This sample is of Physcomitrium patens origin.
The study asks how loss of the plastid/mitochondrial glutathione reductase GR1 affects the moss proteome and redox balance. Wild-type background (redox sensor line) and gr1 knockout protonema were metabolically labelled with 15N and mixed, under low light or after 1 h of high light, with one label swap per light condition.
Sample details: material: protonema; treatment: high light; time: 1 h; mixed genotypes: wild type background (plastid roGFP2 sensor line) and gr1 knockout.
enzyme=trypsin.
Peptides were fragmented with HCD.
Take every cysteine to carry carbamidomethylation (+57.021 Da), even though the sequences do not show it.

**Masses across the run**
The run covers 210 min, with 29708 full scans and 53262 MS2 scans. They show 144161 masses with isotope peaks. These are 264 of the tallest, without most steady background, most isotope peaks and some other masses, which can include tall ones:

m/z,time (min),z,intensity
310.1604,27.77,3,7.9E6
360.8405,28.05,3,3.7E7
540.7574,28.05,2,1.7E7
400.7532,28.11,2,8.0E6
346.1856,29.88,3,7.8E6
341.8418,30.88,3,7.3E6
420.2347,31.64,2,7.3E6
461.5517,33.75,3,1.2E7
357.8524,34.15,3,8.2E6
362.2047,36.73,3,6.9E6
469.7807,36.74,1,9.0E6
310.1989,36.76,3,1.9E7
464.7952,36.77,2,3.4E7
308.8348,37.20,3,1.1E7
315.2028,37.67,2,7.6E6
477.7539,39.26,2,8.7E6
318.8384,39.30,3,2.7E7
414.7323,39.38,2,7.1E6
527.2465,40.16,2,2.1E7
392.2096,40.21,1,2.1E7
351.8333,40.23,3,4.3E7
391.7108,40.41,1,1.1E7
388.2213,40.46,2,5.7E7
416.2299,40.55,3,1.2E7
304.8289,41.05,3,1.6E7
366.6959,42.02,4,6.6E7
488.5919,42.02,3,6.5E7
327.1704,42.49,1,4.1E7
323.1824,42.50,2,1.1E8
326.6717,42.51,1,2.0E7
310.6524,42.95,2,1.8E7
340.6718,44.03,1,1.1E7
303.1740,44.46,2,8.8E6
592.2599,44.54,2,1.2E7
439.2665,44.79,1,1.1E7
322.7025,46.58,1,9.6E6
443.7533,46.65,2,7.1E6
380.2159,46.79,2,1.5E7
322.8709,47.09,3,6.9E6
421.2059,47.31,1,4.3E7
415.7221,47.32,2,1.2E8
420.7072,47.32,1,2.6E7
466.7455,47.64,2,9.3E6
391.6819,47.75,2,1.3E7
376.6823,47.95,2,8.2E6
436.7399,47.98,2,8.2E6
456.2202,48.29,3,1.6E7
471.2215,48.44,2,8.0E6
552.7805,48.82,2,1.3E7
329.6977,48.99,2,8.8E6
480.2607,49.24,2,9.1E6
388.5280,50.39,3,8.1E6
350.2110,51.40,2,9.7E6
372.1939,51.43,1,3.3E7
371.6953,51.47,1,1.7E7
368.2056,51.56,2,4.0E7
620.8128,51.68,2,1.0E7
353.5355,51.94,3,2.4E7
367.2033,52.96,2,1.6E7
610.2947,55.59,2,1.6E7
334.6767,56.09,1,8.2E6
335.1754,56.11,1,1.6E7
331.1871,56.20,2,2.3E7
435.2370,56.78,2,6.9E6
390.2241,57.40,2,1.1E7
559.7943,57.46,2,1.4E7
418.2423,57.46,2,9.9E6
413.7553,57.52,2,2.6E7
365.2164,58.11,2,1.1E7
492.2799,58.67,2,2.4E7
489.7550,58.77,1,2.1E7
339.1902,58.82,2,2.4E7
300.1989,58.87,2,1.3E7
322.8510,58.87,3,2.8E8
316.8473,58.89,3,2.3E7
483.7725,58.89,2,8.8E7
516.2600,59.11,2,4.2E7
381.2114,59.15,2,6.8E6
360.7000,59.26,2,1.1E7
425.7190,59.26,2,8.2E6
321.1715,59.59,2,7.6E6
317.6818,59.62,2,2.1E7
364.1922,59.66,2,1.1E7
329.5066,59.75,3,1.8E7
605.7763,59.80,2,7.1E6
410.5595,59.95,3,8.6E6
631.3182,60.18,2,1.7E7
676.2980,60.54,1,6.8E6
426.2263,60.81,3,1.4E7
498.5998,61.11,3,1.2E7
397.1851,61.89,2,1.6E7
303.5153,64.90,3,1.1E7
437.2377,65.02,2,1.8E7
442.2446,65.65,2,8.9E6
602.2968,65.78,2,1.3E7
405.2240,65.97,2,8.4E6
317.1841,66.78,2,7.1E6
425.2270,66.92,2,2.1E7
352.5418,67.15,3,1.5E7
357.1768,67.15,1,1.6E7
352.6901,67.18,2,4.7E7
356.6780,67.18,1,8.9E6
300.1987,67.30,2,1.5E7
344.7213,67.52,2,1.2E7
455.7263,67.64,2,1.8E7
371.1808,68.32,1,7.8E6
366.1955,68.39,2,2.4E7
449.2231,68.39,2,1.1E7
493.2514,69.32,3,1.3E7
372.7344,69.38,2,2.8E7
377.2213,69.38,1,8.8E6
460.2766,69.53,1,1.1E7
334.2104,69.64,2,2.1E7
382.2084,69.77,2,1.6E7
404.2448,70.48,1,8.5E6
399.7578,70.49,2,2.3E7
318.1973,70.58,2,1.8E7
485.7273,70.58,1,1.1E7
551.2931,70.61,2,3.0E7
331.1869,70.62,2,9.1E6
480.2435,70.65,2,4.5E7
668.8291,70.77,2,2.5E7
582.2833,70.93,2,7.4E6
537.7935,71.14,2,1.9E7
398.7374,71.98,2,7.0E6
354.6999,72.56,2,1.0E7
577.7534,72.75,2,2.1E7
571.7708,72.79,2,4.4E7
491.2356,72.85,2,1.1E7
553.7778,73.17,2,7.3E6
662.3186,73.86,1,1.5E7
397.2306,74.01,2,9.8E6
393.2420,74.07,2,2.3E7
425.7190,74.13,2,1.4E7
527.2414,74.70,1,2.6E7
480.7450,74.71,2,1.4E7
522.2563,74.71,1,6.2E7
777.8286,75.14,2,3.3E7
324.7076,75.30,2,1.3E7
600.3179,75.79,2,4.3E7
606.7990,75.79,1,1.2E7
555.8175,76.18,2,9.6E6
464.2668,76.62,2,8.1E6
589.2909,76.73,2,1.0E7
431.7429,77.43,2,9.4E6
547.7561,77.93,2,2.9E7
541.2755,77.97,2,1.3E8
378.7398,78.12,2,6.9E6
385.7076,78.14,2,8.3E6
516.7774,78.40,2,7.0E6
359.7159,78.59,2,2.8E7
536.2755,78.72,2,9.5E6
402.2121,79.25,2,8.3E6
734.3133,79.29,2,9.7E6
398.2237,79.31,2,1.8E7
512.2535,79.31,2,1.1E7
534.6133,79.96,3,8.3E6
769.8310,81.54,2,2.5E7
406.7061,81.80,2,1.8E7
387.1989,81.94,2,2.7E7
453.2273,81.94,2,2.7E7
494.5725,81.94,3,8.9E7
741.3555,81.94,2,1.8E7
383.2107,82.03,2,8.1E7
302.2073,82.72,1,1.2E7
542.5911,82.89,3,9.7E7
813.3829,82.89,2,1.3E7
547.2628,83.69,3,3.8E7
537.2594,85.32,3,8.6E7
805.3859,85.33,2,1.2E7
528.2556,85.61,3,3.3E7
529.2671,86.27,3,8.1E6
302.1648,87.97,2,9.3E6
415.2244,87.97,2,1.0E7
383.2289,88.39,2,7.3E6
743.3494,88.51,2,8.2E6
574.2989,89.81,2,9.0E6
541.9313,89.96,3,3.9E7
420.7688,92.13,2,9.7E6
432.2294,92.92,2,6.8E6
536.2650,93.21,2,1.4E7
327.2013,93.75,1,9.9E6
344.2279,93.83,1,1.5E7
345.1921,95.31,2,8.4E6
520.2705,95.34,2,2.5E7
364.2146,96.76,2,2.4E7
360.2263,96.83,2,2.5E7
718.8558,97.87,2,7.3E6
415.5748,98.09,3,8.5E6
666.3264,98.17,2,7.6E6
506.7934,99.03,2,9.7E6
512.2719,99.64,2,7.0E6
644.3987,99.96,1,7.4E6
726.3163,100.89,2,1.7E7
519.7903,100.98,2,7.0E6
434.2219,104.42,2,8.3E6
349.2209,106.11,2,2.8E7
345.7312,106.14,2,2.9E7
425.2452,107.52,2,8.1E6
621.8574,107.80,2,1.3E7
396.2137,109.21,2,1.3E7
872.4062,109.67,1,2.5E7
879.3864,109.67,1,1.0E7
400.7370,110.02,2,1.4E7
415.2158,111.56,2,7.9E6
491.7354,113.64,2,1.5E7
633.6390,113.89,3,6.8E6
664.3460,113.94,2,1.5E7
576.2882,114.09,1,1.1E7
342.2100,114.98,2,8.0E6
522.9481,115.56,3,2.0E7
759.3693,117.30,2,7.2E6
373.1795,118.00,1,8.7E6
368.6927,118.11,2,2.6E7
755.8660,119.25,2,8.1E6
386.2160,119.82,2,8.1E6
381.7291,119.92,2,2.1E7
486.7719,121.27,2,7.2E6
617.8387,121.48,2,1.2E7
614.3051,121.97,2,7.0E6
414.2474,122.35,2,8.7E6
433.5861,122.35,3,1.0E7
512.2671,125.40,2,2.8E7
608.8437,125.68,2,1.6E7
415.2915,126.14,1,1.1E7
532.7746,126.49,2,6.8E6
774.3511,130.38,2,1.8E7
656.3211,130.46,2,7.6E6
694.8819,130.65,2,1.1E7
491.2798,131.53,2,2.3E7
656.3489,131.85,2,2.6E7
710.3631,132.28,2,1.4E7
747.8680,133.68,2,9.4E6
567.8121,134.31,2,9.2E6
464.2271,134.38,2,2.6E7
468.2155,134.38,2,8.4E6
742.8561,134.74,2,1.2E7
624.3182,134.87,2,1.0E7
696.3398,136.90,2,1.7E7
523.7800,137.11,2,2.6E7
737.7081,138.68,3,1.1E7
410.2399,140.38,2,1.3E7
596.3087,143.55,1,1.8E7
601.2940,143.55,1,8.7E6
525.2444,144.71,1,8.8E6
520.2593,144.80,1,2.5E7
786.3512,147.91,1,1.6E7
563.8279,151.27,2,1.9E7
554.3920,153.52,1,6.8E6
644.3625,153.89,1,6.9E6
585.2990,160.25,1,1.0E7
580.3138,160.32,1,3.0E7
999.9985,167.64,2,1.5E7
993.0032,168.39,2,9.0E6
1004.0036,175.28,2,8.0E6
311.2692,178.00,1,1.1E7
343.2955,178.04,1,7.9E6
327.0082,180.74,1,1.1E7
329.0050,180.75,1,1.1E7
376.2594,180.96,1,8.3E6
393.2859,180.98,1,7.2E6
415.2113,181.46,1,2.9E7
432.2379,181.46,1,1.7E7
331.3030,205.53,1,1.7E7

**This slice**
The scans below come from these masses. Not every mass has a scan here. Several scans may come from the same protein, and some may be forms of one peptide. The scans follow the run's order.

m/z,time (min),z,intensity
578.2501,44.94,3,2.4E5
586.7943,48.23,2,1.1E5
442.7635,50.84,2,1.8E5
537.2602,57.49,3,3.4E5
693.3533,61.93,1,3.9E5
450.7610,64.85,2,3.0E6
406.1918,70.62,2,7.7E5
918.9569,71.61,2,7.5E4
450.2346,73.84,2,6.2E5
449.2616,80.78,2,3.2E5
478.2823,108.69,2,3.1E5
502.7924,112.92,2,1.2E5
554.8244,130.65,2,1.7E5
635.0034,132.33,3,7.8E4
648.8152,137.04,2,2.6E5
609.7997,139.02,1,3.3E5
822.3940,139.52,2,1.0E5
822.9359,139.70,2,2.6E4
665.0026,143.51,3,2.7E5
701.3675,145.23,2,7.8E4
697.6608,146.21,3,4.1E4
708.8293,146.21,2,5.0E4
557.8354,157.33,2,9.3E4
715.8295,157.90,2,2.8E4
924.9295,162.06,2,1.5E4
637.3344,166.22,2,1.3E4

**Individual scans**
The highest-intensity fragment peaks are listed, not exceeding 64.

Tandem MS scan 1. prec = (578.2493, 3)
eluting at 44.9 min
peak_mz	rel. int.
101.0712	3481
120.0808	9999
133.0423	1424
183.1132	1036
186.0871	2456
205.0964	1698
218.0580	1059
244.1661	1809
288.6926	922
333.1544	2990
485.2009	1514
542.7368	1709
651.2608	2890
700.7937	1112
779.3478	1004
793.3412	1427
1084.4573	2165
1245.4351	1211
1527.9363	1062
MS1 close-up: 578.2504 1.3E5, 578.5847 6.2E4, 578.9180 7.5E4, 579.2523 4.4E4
Rank 1: FGQVGCGNTDDHNSPK
P(correct): 0.90
What each peak is:
- 101.07: Q immonium
- 120.08: F immonium
- 133.04: C(cam) immonium
- 186.09: internal GQ
- 205.10: b2
- 218.06: internal GC
- 244.17: y2
- 333.15: b3
- 542.74: y10^2+
- 651.26: y12^2+
- 700.79: y13^2+
- 793.34: y15^2+
- 1084.46: y10

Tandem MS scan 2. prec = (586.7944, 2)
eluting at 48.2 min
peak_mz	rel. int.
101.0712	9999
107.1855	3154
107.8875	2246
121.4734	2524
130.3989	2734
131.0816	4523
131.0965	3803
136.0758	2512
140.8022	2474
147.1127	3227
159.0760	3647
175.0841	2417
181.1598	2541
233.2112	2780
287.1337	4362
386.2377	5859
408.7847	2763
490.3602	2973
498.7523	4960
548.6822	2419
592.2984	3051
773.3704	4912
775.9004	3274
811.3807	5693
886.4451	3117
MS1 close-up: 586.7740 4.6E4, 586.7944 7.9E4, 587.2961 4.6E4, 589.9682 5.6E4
Rank 1: SAQLEEEPAAK
P(correct): 0.99
What each peak is:
- 101.07: Q immonium
- 131.08: a2
- 147.11: y1
- 159.08: b2
- 287.13: b3
- 386.24: y4
- 498.75: y9-H2O^2+
- 773.37: y7
- 886.45: y8

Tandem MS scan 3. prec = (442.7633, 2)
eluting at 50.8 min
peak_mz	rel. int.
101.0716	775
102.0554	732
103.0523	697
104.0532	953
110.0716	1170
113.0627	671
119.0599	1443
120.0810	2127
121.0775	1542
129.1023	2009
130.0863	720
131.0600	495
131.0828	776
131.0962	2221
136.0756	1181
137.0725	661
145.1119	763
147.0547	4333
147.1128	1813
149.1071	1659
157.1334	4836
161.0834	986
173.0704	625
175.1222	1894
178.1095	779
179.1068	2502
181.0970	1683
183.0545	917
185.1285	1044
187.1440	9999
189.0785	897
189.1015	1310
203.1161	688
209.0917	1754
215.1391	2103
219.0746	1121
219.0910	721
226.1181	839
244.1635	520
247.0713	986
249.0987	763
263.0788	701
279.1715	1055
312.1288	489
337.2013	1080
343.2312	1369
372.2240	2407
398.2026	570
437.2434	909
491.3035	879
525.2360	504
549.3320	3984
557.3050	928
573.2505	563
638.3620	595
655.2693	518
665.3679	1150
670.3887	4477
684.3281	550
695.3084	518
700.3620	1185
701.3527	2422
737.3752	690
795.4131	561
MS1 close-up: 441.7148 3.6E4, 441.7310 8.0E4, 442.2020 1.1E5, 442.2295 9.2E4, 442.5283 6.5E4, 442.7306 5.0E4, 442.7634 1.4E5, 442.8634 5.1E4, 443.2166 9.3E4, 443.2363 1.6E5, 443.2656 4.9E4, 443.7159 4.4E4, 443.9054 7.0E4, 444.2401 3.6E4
Rank 1: TILANPQK
P(correct): 0.98
What each peak is:
- 101.07: Q immonium
- 129.10: y1-H2O
- 130.09: y1-NH3
- 147.11: y1
- 187.14: a2
- 215.14: b2
- 372.22: y3
- 557.31: y5
- 670.39: y6

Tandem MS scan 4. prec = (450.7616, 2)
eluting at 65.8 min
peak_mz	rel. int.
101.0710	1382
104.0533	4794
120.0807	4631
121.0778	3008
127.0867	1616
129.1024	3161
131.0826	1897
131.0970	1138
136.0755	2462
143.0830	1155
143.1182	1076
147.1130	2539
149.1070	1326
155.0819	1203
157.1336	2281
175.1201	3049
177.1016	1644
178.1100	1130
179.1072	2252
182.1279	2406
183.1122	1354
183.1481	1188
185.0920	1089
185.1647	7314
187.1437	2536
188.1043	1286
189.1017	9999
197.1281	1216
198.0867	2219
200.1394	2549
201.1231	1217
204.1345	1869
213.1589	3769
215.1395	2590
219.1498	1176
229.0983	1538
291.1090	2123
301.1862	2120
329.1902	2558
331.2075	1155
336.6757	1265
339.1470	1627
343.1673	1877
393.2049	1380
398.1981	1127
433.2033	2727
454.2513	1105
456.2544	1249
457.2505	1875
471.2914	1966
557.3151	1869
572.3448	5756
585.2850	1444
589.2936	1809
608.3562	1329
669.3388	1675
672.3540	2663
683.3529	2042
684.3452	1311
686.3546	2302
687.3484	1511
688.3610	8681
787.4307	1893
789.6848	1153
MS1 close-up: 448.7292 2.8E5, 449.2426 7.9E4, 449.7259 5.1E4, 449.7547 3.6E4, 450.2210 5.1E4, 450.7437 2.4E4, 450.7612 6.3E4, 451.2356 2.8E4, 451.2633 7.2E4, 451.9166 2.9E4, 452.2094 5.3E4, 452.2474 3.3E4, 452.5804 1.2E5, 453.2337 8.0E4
Rank 1: IVVEEGVR
P(correct): 0.75
What each peak is:
- 175.12: y1
- 185.16: a2
- 213.16: b2
- 331.21: y3
- 589.29: y5
- 688.36: y6
- 787.43: y7

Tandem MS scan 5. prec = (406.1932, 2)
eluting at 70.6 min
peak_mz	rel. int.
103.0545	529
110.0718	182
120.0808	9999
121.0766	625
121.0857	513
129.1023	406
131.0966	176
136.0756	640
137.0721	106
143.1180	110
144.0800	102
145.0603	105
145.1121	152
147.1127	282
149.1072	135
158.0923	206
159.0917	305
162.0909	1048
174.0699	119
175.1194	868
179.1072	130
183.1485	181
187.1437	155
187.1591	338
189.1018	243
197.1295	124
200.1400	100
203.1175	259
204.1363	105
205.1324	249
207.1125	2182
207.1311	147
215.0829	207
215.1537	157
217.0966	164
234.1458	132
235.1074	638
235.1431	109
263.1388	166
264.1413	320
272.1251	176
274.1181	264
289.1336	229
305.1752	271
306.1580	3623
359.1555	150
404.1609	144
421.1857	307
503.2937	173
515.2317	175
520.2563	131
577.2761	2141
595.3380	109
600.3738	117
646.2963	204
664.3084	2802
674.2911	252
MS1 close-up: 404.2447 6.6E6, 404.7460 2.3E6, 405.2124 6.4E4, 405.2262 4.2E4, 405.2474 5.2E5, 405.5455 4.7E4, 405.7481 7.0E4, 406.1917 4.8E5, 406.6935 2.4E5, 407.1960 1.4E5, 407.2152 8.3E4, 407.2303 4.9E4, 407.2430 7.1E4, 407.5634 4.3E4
Rank 1: FSGVDMR
P(correct): 0.99
What each peak is:
- 120.08: F immonium
- 121.09: F immonium 13C
- 145.06: internal SG
- 158.09: y1-NH3
- 175.12: y1
- 207.11: a2
- 217.10: b2-H2O
- 235.11: b2
- 272.13: internal GVD
- 274.12: b3-H2O
- 289.13: y2-NH3
- 306.16: y2
- 359.16: internal SGVD
- 404.16: y3-NH3
- 421.19: y3
- 520.26: y4
- 577.28: y5
- 646.30: y6-H2O
- 664.31: y6

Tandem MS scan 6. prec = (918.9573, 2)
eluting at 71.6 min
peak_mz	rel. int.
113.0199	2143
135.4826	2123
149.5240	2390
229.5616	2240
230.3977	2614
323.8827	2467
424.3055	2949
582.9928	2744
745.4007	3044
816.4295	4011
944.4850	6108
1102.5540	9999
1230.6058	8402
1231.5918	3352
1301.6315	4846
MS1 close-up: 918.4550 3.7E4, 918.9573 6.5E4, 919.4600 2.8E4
Rank 1: VGYGGTAGAGTGAAGGGTAVQR picked at isotope +1
P(correct): 0.90
What each peak is:
- 745.40: y8
- 816.43: y9
- 944.49: y11
- 1102.55: y13
- 1230.61: y15
- 1301.63: y16

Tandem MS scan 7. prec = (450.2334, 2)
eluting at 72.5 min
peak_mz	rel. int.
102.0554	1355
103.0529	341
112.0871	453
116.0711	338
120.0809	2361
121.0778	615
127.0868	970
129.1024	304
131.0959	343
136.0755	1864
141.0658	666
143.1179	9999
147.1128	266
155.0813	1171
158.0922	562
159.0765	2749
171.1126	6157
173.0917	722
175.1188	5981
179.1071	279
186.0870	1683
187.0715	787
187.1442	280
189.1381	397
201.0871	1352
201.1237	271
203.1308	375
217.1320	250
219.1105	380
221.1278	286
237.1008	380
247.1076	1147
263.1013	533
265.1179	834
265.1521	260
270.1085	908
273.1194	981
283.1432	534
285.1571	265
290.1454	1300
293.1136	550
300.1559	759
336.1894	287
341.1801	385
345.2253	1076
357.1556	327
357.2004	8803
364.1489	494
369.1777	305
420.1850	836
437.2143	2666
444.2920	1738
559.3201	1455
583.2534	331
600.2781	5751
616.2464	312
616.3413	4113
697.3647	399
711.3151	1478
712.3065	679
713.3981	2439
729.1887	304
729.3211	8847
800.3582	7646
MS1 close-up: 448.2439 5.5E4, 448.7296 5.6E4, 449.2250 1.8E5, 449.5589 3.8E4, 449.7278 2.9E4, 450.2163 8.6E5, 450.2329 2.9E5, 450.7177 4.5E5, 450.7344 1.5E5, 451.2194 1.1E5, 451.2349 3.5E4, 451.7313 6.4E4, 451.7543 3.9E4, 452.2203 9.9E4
Rank 1: DAPGDVGLR
P(correct): 0.99
What each peak is:
- 112.09: R-NH3 immonium
- 158.09: y1-NH3
- 159.08: a2
- 175.12: y1
- 187.07: b2
- 270.11: internal PGD
- 345.23: y3
- 357.20: y7^2+
- 369.18: internal PGDV
- 444.29: y4
- 559.32: y5
- 616.34: y6
- 713.40: y7
Looks chimeric with: VAEYFDR (2+), giving b2 171.11, y2 290.15, b3 300.16, y3 437.21, y4 600.28, y5 729.32, y6 800.36

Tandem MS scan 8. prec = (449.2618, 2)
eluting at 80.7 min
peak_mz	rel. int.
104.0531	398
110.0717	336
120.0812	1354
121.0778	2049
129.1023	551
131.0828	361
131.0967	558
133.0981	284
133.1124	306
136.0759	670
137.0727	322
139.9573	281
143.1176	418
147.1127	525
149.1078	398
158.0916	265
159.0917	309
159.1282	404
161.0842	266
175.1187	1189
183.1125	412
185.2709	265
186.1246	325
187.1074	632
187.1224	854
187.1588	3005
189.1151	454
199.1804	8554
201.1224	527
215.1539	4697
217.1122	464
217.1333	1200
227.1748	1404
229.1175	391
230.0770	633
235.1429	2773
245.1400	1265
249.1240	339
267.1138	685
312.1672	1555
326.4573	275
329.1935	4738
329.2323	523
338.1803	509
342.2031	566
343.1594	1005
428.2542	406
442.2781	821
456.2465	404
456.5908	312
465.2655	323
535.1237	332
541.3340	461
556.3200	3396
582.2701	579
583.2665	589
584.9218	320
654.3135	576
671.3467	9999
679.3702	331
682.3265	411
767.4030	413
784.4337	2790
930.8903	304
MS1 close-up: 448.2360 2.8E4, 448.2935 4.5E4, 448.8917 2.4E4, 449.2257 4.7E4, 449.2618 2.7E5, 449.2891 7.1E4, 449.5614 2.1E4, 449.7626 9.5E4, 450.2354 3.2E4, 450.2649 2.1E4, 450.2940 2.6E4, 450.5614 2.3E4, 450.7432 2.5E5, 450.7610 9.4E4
Rank 1: IIDNIPGR
P(correct): 0.99
What each peak is:
- 158.09: y1-NH3
- 175.12: y1
- 199.18: a2
- 201.12: internal ID-CO
- 227.17: b2
- 229.12: internal ID
- 230.08: internal DN
- 312.17: y3-NH3
- 329.19: y3
- 342.20: b3
- 343.16: internal IDN
- 428.25: a4
- 442.28: y4
- 456.25: b4
- 556.32: y5
- 671.35: y6
- 767.40: y7-NH3
- 784.43: y7

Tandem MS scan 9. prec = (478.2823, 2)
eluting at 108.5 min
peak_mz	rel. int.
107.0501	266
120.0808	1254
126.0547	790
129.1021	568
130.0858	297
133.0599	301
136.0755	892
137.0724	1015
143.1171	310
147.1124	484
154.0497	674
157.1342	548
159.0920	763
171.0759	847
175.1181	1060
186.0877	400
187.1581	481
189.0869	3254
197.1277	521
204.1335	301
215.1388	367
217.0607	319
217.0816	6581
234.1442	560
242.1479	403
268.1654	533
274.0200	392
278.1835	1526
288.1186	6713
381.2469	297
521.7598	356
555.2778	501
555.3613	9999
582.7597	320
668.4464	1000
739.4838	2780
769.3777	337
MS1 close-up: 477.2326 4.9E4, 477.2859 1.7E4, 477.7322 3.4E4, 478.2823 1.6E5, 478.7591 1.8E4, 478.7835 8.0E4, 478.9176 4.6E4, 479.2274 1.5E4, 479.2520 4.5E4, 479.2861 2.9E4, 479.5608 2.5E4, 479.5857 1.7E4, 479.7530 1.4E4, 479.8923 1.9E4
Rank 1: SEALPAVLR
P(correct): 0.98
What each peak is:
- 175.12: y1
- 189.09: a2
- 217.08: b2
- 268.17: internal PAV
- 278.18: y5^2+
- 288.12: b3
- 381.25: internal LPAV
- 555.36: y5
- 668.45: y6
- 739.48: y7

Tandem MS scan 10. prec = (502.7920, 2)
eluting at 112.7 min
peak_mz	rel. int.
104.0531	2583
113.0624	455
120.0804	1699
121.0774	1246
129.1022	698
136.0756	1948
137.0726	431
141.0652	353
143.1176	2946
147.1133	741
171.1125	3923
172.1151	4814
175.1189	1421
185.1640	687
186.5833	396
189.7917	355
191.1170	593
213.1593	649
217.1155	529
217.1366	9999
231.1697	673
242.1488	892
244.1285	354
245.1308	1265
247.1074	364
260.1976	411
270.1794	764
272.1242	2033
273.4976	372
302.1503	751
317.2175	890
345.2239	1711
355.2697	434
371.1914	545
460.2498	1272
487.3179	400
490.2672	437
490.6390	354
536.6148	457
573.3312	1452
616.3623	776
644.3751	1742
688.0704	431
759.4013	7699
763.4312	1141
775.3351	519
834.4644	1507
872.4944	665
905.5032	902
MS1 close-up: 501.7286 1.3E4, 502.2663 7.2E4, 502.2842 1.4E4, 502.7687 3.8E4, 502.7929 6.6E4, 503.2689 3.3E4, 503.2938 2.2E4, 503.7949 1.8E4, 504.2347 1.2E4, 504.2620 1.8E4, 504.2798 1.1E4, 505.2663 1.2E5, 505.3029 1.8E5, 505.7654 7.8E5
Rank 1: VAAFEGIAVK
P(correct): 0.99
What each peak is:
- 120.08: F immonium
- 129.10: y1-H2O
- 143.12: a2
- 147.11: y1
- 171.11: b2
- 242.15: b3
- 317.22: y3
- 371.19: internal EGIA
- 487.32: y5
- 616.36: y6
- 759.40: b8
- 763.43: y7
- 834.46: y8
- 905.50: y9

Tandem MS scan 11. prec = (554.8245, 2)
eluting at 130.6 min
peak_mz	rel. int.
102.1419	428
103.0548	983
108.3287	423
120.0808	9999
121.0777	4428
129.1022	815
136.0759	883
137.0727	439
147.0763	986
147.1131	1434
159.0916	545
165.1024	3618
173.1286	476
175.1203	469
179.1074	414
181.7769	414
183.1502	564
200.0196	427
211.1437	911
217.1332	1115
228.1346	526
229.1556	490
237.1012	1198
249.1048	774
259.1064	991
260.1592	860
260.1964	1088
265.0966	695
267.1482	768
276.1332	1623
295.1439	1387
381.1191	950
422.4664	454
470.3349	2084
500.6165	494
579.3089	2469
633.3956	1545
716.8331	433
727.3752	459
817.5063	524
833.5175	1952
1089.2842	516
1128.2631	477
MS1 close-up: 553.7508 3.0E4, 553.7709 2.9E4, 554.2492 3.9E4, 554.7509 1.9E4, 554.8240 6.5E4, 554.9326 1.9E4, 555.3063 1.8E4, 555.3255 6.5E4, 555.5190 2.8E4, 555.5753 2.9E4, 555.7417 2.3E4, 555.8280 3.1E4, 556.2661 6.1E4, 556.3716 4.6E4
Rank 1: FQTVYPIIK
P(correct): 0.99
What each peak is:
- 120.08: F immonium
- 129.10: y1-H2O
- 136.08: Y immonium
- 147.11: y1
- 183.15: internal PI-CO
- 211.14: internal PI
- 259.11: b2-NH3
- 260.20: y2
- 276.13: b2
- 470.33: y4
- 633.40: y5
- 833.52: y7

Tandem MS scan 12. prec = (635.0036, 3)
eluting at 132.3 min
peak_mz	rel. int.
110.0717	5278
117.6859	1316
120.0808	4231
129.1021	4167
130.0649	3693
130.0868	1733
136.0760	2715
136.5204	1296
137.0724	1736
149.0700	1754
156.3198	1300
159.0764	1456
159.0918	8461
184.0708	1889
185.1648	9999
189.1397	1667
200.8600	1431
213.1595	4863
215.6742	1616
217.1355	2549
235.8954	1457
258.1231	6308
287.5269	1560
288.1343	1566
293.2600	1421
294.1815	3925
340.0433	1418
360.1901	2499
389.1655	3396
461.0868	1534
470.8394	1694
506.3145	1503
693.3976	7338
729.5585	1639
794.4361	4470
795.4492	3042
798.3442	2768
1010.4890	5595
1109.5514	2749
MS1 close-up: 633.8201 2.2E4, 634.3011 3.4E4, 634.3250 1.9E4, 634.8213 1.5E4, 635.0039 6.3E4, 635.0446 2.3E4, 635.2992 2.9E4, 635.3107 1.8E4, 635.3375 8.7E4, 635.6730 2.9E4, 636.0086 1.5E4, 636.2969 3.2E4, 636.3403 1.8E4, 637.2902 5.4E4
Rank 1: VLVGHPDYEVTGGTAIFK
P(correct): 0.90
What each peak is:
- 110.07: H immonium
- 120.08: F immonium
- 129.10: y1-H2O
- 130.09: y1-NH3
- 136.08: Y immonium
- 159.08: internal TG
- 185.16: a2
- 213.16: b2
- 294.18: y2
- 506.31: b5
- 693.40: y7
- 794.44: y8
- 1010.49: b9
- 1109.55: b10

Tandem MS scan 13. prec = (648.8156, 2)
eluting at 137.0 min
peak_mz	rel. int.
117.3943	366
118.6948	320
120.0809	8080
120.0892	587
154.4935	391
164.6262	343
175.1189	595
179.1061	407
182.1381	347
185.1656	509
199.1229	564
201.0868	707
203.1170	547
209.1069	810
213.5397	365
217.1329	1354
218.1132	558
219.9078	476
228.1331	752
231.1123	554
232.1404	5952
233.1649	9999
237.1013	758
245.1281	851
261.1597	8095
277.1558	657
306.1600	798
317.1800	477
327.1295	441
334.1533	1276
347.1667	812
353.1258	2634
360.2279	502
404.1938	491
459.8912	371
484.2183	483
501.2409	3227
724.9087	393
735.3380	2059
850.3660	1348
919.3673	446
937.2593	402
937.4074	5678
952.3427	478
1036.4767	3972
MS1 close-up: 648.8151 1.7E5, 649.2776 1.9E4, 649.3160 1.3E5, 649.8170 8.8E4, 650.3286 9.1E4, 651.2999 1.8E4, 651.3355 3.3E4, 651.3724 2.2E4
Rank 1: no peptide assigned

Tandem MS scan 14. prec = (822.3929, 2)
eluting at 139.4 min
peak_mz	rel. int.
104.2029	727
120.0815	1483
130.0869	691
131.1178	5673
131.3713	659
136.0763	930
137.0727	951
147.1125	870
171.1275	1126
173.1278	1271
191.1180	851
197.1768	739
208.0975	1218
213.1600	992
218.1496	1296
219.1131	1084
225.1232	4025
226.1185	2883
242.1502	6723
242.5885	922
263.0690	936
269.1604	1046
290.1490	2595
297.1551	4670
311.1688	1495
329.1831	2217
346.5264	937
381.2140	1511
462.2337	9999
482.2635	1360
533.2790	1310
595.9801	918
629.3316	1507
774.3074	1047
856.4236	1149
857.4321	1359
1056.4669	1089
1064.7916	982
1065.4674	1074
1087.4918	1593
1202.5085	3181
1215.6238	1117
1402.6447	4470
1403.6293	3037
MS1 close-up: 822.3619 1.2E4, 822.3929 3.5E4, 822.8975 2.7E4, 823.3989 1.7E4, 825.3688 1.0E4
Rank 1: LQSLDDDEVFTYAK
P(correct): 0.99
What each peak is:
- 120.08: F immonium
- 130.09: y1-NH3
- 136.08: Y immonium
- 147.11: y1
- 218.15: y2
- 225.12: b2-NH3
- 242.15: b2
- 311.17: b3-H2O
- 329.18: b3
- 381.21: y3
- 482.26: y4
- 629.33: y5
- 857.43: y7
- 1087.49: y9
- 1202.51: y10
- 1402.64: y12

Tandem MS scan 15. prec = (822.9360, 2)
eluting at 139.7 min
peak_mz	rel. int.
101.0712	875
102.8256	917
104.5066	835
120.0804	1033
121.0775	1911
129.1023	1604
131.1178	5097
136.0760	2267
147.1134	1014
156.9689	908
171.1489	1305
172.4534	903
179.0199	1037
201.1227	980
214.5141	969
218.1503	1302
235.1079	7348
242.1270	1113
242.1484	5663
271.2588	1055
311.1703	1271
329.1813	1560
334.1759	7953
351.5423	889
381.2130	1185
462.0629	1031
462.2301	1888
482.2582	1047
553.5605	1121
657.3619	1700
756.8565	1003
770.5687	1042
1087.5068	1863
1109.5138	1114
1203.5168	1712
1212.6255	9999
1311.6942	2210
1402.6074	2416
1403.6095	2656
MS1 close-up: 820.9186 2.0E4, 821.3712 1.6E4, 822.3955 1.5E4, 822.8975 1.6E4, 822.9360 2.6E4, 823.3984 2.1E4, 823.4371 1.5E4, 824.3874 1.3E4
Rank 1: YAVVPDETIGPLTNR
P(correct): 0.80
What each peak is:
- 136.08: Y immonium
- 235.11: b2
- 311.17: internal LTN-H2O
- 329.18: internal LTN
- 334.18: b3
- 657.36: y6
- 1212.63: y11
- 1311.69: y12

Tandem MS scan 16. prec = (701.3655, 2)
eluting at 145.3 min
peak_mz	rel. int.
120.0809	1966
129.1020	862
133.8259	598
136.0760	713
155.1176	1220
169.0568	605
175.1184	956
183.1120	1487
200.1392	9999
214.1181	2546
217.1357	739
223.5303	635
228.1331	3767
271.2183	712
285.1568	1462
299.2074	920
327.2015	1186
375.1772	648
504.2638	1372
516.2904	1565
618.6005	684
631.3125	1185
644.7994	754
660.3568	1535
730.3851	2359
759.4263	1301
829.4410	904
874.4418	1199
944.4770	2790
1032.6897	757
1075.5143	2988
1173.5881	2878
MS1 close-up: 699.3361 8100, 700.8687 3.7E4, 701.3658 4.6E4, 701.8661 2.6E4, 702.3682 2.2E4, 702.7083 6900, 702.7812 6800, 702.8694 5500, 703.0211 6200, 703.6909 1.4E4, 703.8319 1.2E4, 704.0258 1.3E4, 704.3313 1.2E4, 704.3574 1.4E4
Rank 1: GGVIMDVVDAAQAR
P(correct): 0.99
What each peak is:
- 175.12: y1
- 214.12: b3
- 299.21: a4
- 327.20: b4
- 516.29: y5
- 631.31: y6
- 730.39: y7
- 829.44: y8
- 944.48: y9
- 1075.51: y10

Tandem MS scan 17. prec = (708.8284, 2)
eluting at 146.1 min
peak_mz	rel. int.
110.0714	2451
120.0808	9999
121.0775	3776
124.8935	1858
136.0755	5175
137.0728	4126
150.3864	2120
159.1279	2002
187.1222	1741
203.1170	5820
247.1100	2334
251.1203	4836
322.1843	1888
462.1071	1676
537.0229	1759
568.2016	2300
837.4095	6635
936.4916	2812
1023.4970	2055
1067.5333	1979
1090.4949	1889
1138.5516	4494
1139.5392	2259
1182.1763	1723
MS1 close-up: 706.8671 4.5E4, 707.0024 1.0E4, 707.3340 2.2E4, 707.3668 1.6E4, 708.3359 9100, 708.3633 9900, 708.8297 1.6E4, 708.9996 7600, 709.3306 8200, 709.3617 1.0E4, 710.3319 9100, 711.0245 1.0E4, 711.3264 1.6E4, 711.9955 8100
Rank 1: FMDSVGSELEFR
P(correct): 0.90
What each peak is:
- 120.08: F immonium
- 251.12: a2
- 322.18: y2
- 837.41: y7
- 936.49: y8
- 1023.50: y9
- 1138.55: y10

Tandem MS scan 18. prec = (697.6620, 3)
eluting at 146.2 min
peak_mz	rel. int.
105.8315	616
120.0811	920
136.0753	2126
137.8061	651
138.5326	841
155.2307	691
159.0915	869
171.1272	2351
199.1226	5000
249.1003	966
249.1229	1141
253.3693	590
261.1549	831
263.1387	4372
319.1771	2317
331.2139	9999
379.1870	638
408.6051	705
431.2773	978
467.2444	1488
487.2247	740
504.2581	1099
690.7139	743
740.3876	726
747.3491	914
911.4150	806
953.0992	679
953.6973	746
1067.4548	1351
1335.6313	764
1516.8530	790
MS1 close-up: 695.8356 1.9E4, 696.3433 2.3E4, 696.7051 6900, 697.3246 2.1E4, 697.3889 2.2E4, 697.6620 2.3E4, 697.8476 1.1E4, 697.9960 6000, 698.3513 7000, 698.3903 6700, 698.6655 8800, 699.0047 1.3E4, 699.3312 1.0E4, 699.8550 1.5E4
Rank 1: HTVALDEDGELYGWGWNK picked at isotope +1
P(correct): 0.60
What each peak is:
- 136.08: Y immonium
- 159.09: W immonium
- 261.15: y2
- 487.22: y4-NH3
- 504.26: y4
- 747.35: y6
- 1067.45: b10

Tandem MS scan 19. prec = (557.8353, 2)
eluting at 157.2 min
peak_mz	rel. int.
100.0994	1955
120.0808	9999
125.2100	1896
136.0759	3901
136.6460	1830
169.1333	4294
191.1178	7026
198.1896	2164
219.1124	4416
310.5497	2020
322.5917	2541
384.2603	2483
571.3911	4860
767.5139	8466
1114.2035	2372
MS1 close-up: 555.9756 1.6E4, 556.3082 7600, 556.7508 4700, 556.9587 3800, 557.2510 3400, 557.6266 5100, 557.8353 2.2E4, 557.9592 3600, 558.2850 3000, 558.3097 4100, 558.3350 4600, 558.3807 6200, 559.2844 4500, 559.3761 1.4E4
Rank 1: AFEPVLLLGR
P(correct): 0.90
What each peak is:
- 120.08: F immonium
- 191.12: a2
- 219.11: b2
- 384.26: y7^2+
- 571.39: y5
- 767.51: y7

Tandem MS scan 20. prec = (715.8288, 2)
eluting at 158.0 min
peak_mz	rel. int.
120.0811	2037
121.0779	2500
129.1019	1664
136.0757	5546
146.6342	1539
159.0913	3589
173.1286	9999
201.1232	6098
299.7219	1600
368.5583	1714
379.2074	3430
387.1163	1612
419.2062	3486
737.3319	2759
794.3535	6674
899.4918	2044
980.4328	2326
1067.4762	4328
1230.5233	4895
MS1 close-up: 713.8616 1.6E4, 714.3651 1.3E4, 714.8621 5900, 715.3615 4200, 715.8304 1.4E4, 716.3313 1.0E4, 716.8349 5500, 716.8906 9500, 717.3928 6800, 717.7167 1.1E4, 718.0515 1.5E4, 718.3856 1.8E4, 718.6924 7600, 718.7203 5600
Rank 1: TVYSWGWGDFGR
P(correct): 0.99
What each peak is:
- 120.08: F immonium
- 136.08: Y immonium
- 159.09: W immonium
- 173.13: a2
- 201.12: b2
- 379.21: y3
- 737.33: y6
- 794.35: y7
- 980.43: y8
- 1067.48: y9
- 1230.52: y10

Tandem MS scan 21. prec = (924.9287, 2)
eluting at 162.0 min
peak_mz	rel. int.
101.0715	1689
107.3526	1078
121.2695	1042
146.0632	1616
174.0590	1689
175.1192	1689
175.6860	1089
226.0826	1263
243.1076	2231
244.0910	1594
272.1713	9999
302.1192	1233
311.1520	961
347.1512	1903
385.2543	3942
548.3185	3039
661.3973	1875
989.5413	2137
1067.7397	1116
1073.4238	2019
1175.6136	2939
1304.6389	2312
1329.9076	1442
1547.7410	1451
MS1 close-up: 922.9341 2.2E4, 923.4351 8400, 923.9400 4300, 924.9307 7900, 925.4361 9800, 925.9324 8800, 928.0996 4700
Rank 1: (ac)-MQNEEGENVDLYIPR
P(correct): 0.99
What each peak is:
- 101.07: Q immonium
- 146.06: a1
- 174.06: b1
- 175.12: y1
- 226.08: internal NE-H2O
- 243.11: internal QN
- 244.09: internal NE
- 272.17: y2
- 302.12: b2
- 385.25: y3
- 548.32: y4
- 661.40: y5
- 989.54: y8
- 1073.42: b9
- 1175.61: y10
- 1304.64: y11
- 1547.74: y13

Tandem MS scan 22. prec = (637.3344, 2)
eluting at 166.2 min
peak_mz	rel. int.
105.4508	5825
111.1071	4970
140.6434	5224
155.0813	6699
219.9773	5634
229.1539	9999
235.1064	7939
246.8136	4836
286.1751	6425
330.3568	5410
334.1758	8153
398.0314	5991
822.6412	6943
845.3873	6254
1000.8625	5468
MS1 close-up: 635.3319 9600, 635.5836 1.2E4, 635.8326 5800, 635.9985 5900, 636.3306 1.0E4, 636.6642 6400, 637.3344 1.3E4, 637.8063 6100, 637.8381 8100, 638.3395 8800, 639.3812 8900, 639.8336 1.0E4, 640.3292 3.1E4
Rank 1: YAVVPDETIGPL
P(correct): 0.60
Alternatives: YAVVPDETLGPL (confidence 0.15)
What each peak is (top candidate):
- 229.15: y2
- 235.11: b2
- 286.18: y3
- 334.18: b3

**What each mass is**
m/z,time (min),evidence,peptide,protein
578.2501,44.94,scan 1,FGQVGCGNTDDHNSPK,RCC1-like domain-containing protein (A0A2K1KUM5)
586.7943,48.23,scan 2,SAQLEEEPAAK,ABC transporter domain-containing protein (A9SDL5)
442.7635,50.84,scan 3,TILANPQK,Uncharacterized protein (A0A2K1JV90)
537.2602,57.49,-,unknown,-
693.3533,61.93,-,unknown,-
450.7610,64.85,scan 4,IVVEEGVR (uncertain),"LrgB-like protein (A9SZW4), if the peptide is right"
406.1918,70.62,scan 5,FSGVDMR,"30S ribosomal protein S9, chloroplastic (A9TQQ5)"
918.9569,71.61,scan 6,VGYGGTAGAGTGAAGGGTAVQR picked at isotope +1,Uncharacterized protein (A9SC62)
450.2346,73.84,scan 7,DAPGDVGLR,Uncharacterized protein (A0A2K1I9U6)
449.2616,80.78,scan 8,IIDNIPGR,alanine transaminase (A0A2K1L012)
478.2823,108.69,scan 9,SEALPAVLR,LrgB-like protein (A9SZW4)
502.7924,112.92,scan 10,VAAFEGIAVK,RCC1-like domain-containing protein (A0A2K1KUM5)
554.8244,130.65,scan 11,FQTVYPIIK,Uncharacterized protein (A0A2K1JV90)
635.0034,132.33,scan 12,VLVGHPDYEVTGGTAIFK,ABC transporter domain-containing protein (A9SDL5)
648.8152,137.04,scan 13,unknown,-
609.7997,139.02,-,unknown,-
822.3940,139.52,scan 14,LQSLDDDEVFTYAK,a variant or close relative of pyridoxal 5'-phosphate synthase (glutamine hydrolyzing) (A9S7G3)
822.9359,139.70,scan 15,YAVVPDETIGPLTNR (uncertain),"RCC1-like domain-containing protein (A0A2K1KUM5), if the peptide is right"
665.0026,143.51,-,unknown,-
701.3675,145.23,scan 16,GGVIMDVVDAAQAR,pyridoxal 5'-phosphate synthase (glutamine hydrolyzing) (A9S7G3)
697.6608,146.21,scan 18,HTVALDEDGELYGWGWNK picked at isotope +1 (uncertain),"RCC1-like domain-containing protein (A0A2K1KUM5), if the peptide is right"
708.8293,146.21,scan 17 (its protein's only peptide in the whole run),FMDSVGSELEFR,SnoaL-like domain-containing protein (A0A2K1J2S5) (rests on one peptide)
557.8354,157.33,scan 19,AFEPVLLLGR,"a variant or close relative of 30S ribosomal protein S9, chloroplastic (A9TQQ5)"
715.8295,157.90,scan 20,TVYSWGWGDFGR,RCC1-like domain-containing protein (A0A2K1KUM5)
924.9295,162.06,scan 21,(ac)-MQNEEGENVDLYIPR,a variant or close relative of 40S ribosomal protein S21 (A9TSH2)
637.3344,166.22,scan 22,YAVVPDETIGPL (uncertain),"RCC1-like domain-containing protein (A0A2K1KUM5), if the peptide is right"

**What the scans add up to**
- Scans 1, 10 and 20: 3 peptides of RCC1-like domain-containing protein (LOC112280215, A0A2K1KUM5). These scans cover residues 87-98, 165-174 and 304-319 of its 459 residues. Scans 15, 18 and 22 may belong here too.
- Scans 2 and 12: 2 peptides of ABC transporter domain-containing protein (LOC112294036, A9SDL5). These scans cover residues 85-95 and 148-165 of its 351 residues.
- Scans 3 and 11: 2 peptides of Uncharacterized protein (LOC112288944, A0A2K1JV90). These scans cover residues 393-401 and 506-513 of its 583 residues.
- Scans 5 and 19: 2 peptides of 30S ribosomal protein S9, chloroplastic (LOC112272821, A9TQQ5) or of its close relatives.
- Scans 14 and 16: 2 peptides of pyridoxal 5'-phosphate synthase (glutamine hydrolyzing) (LOC112278226, A9S7G3) or of its close relatives.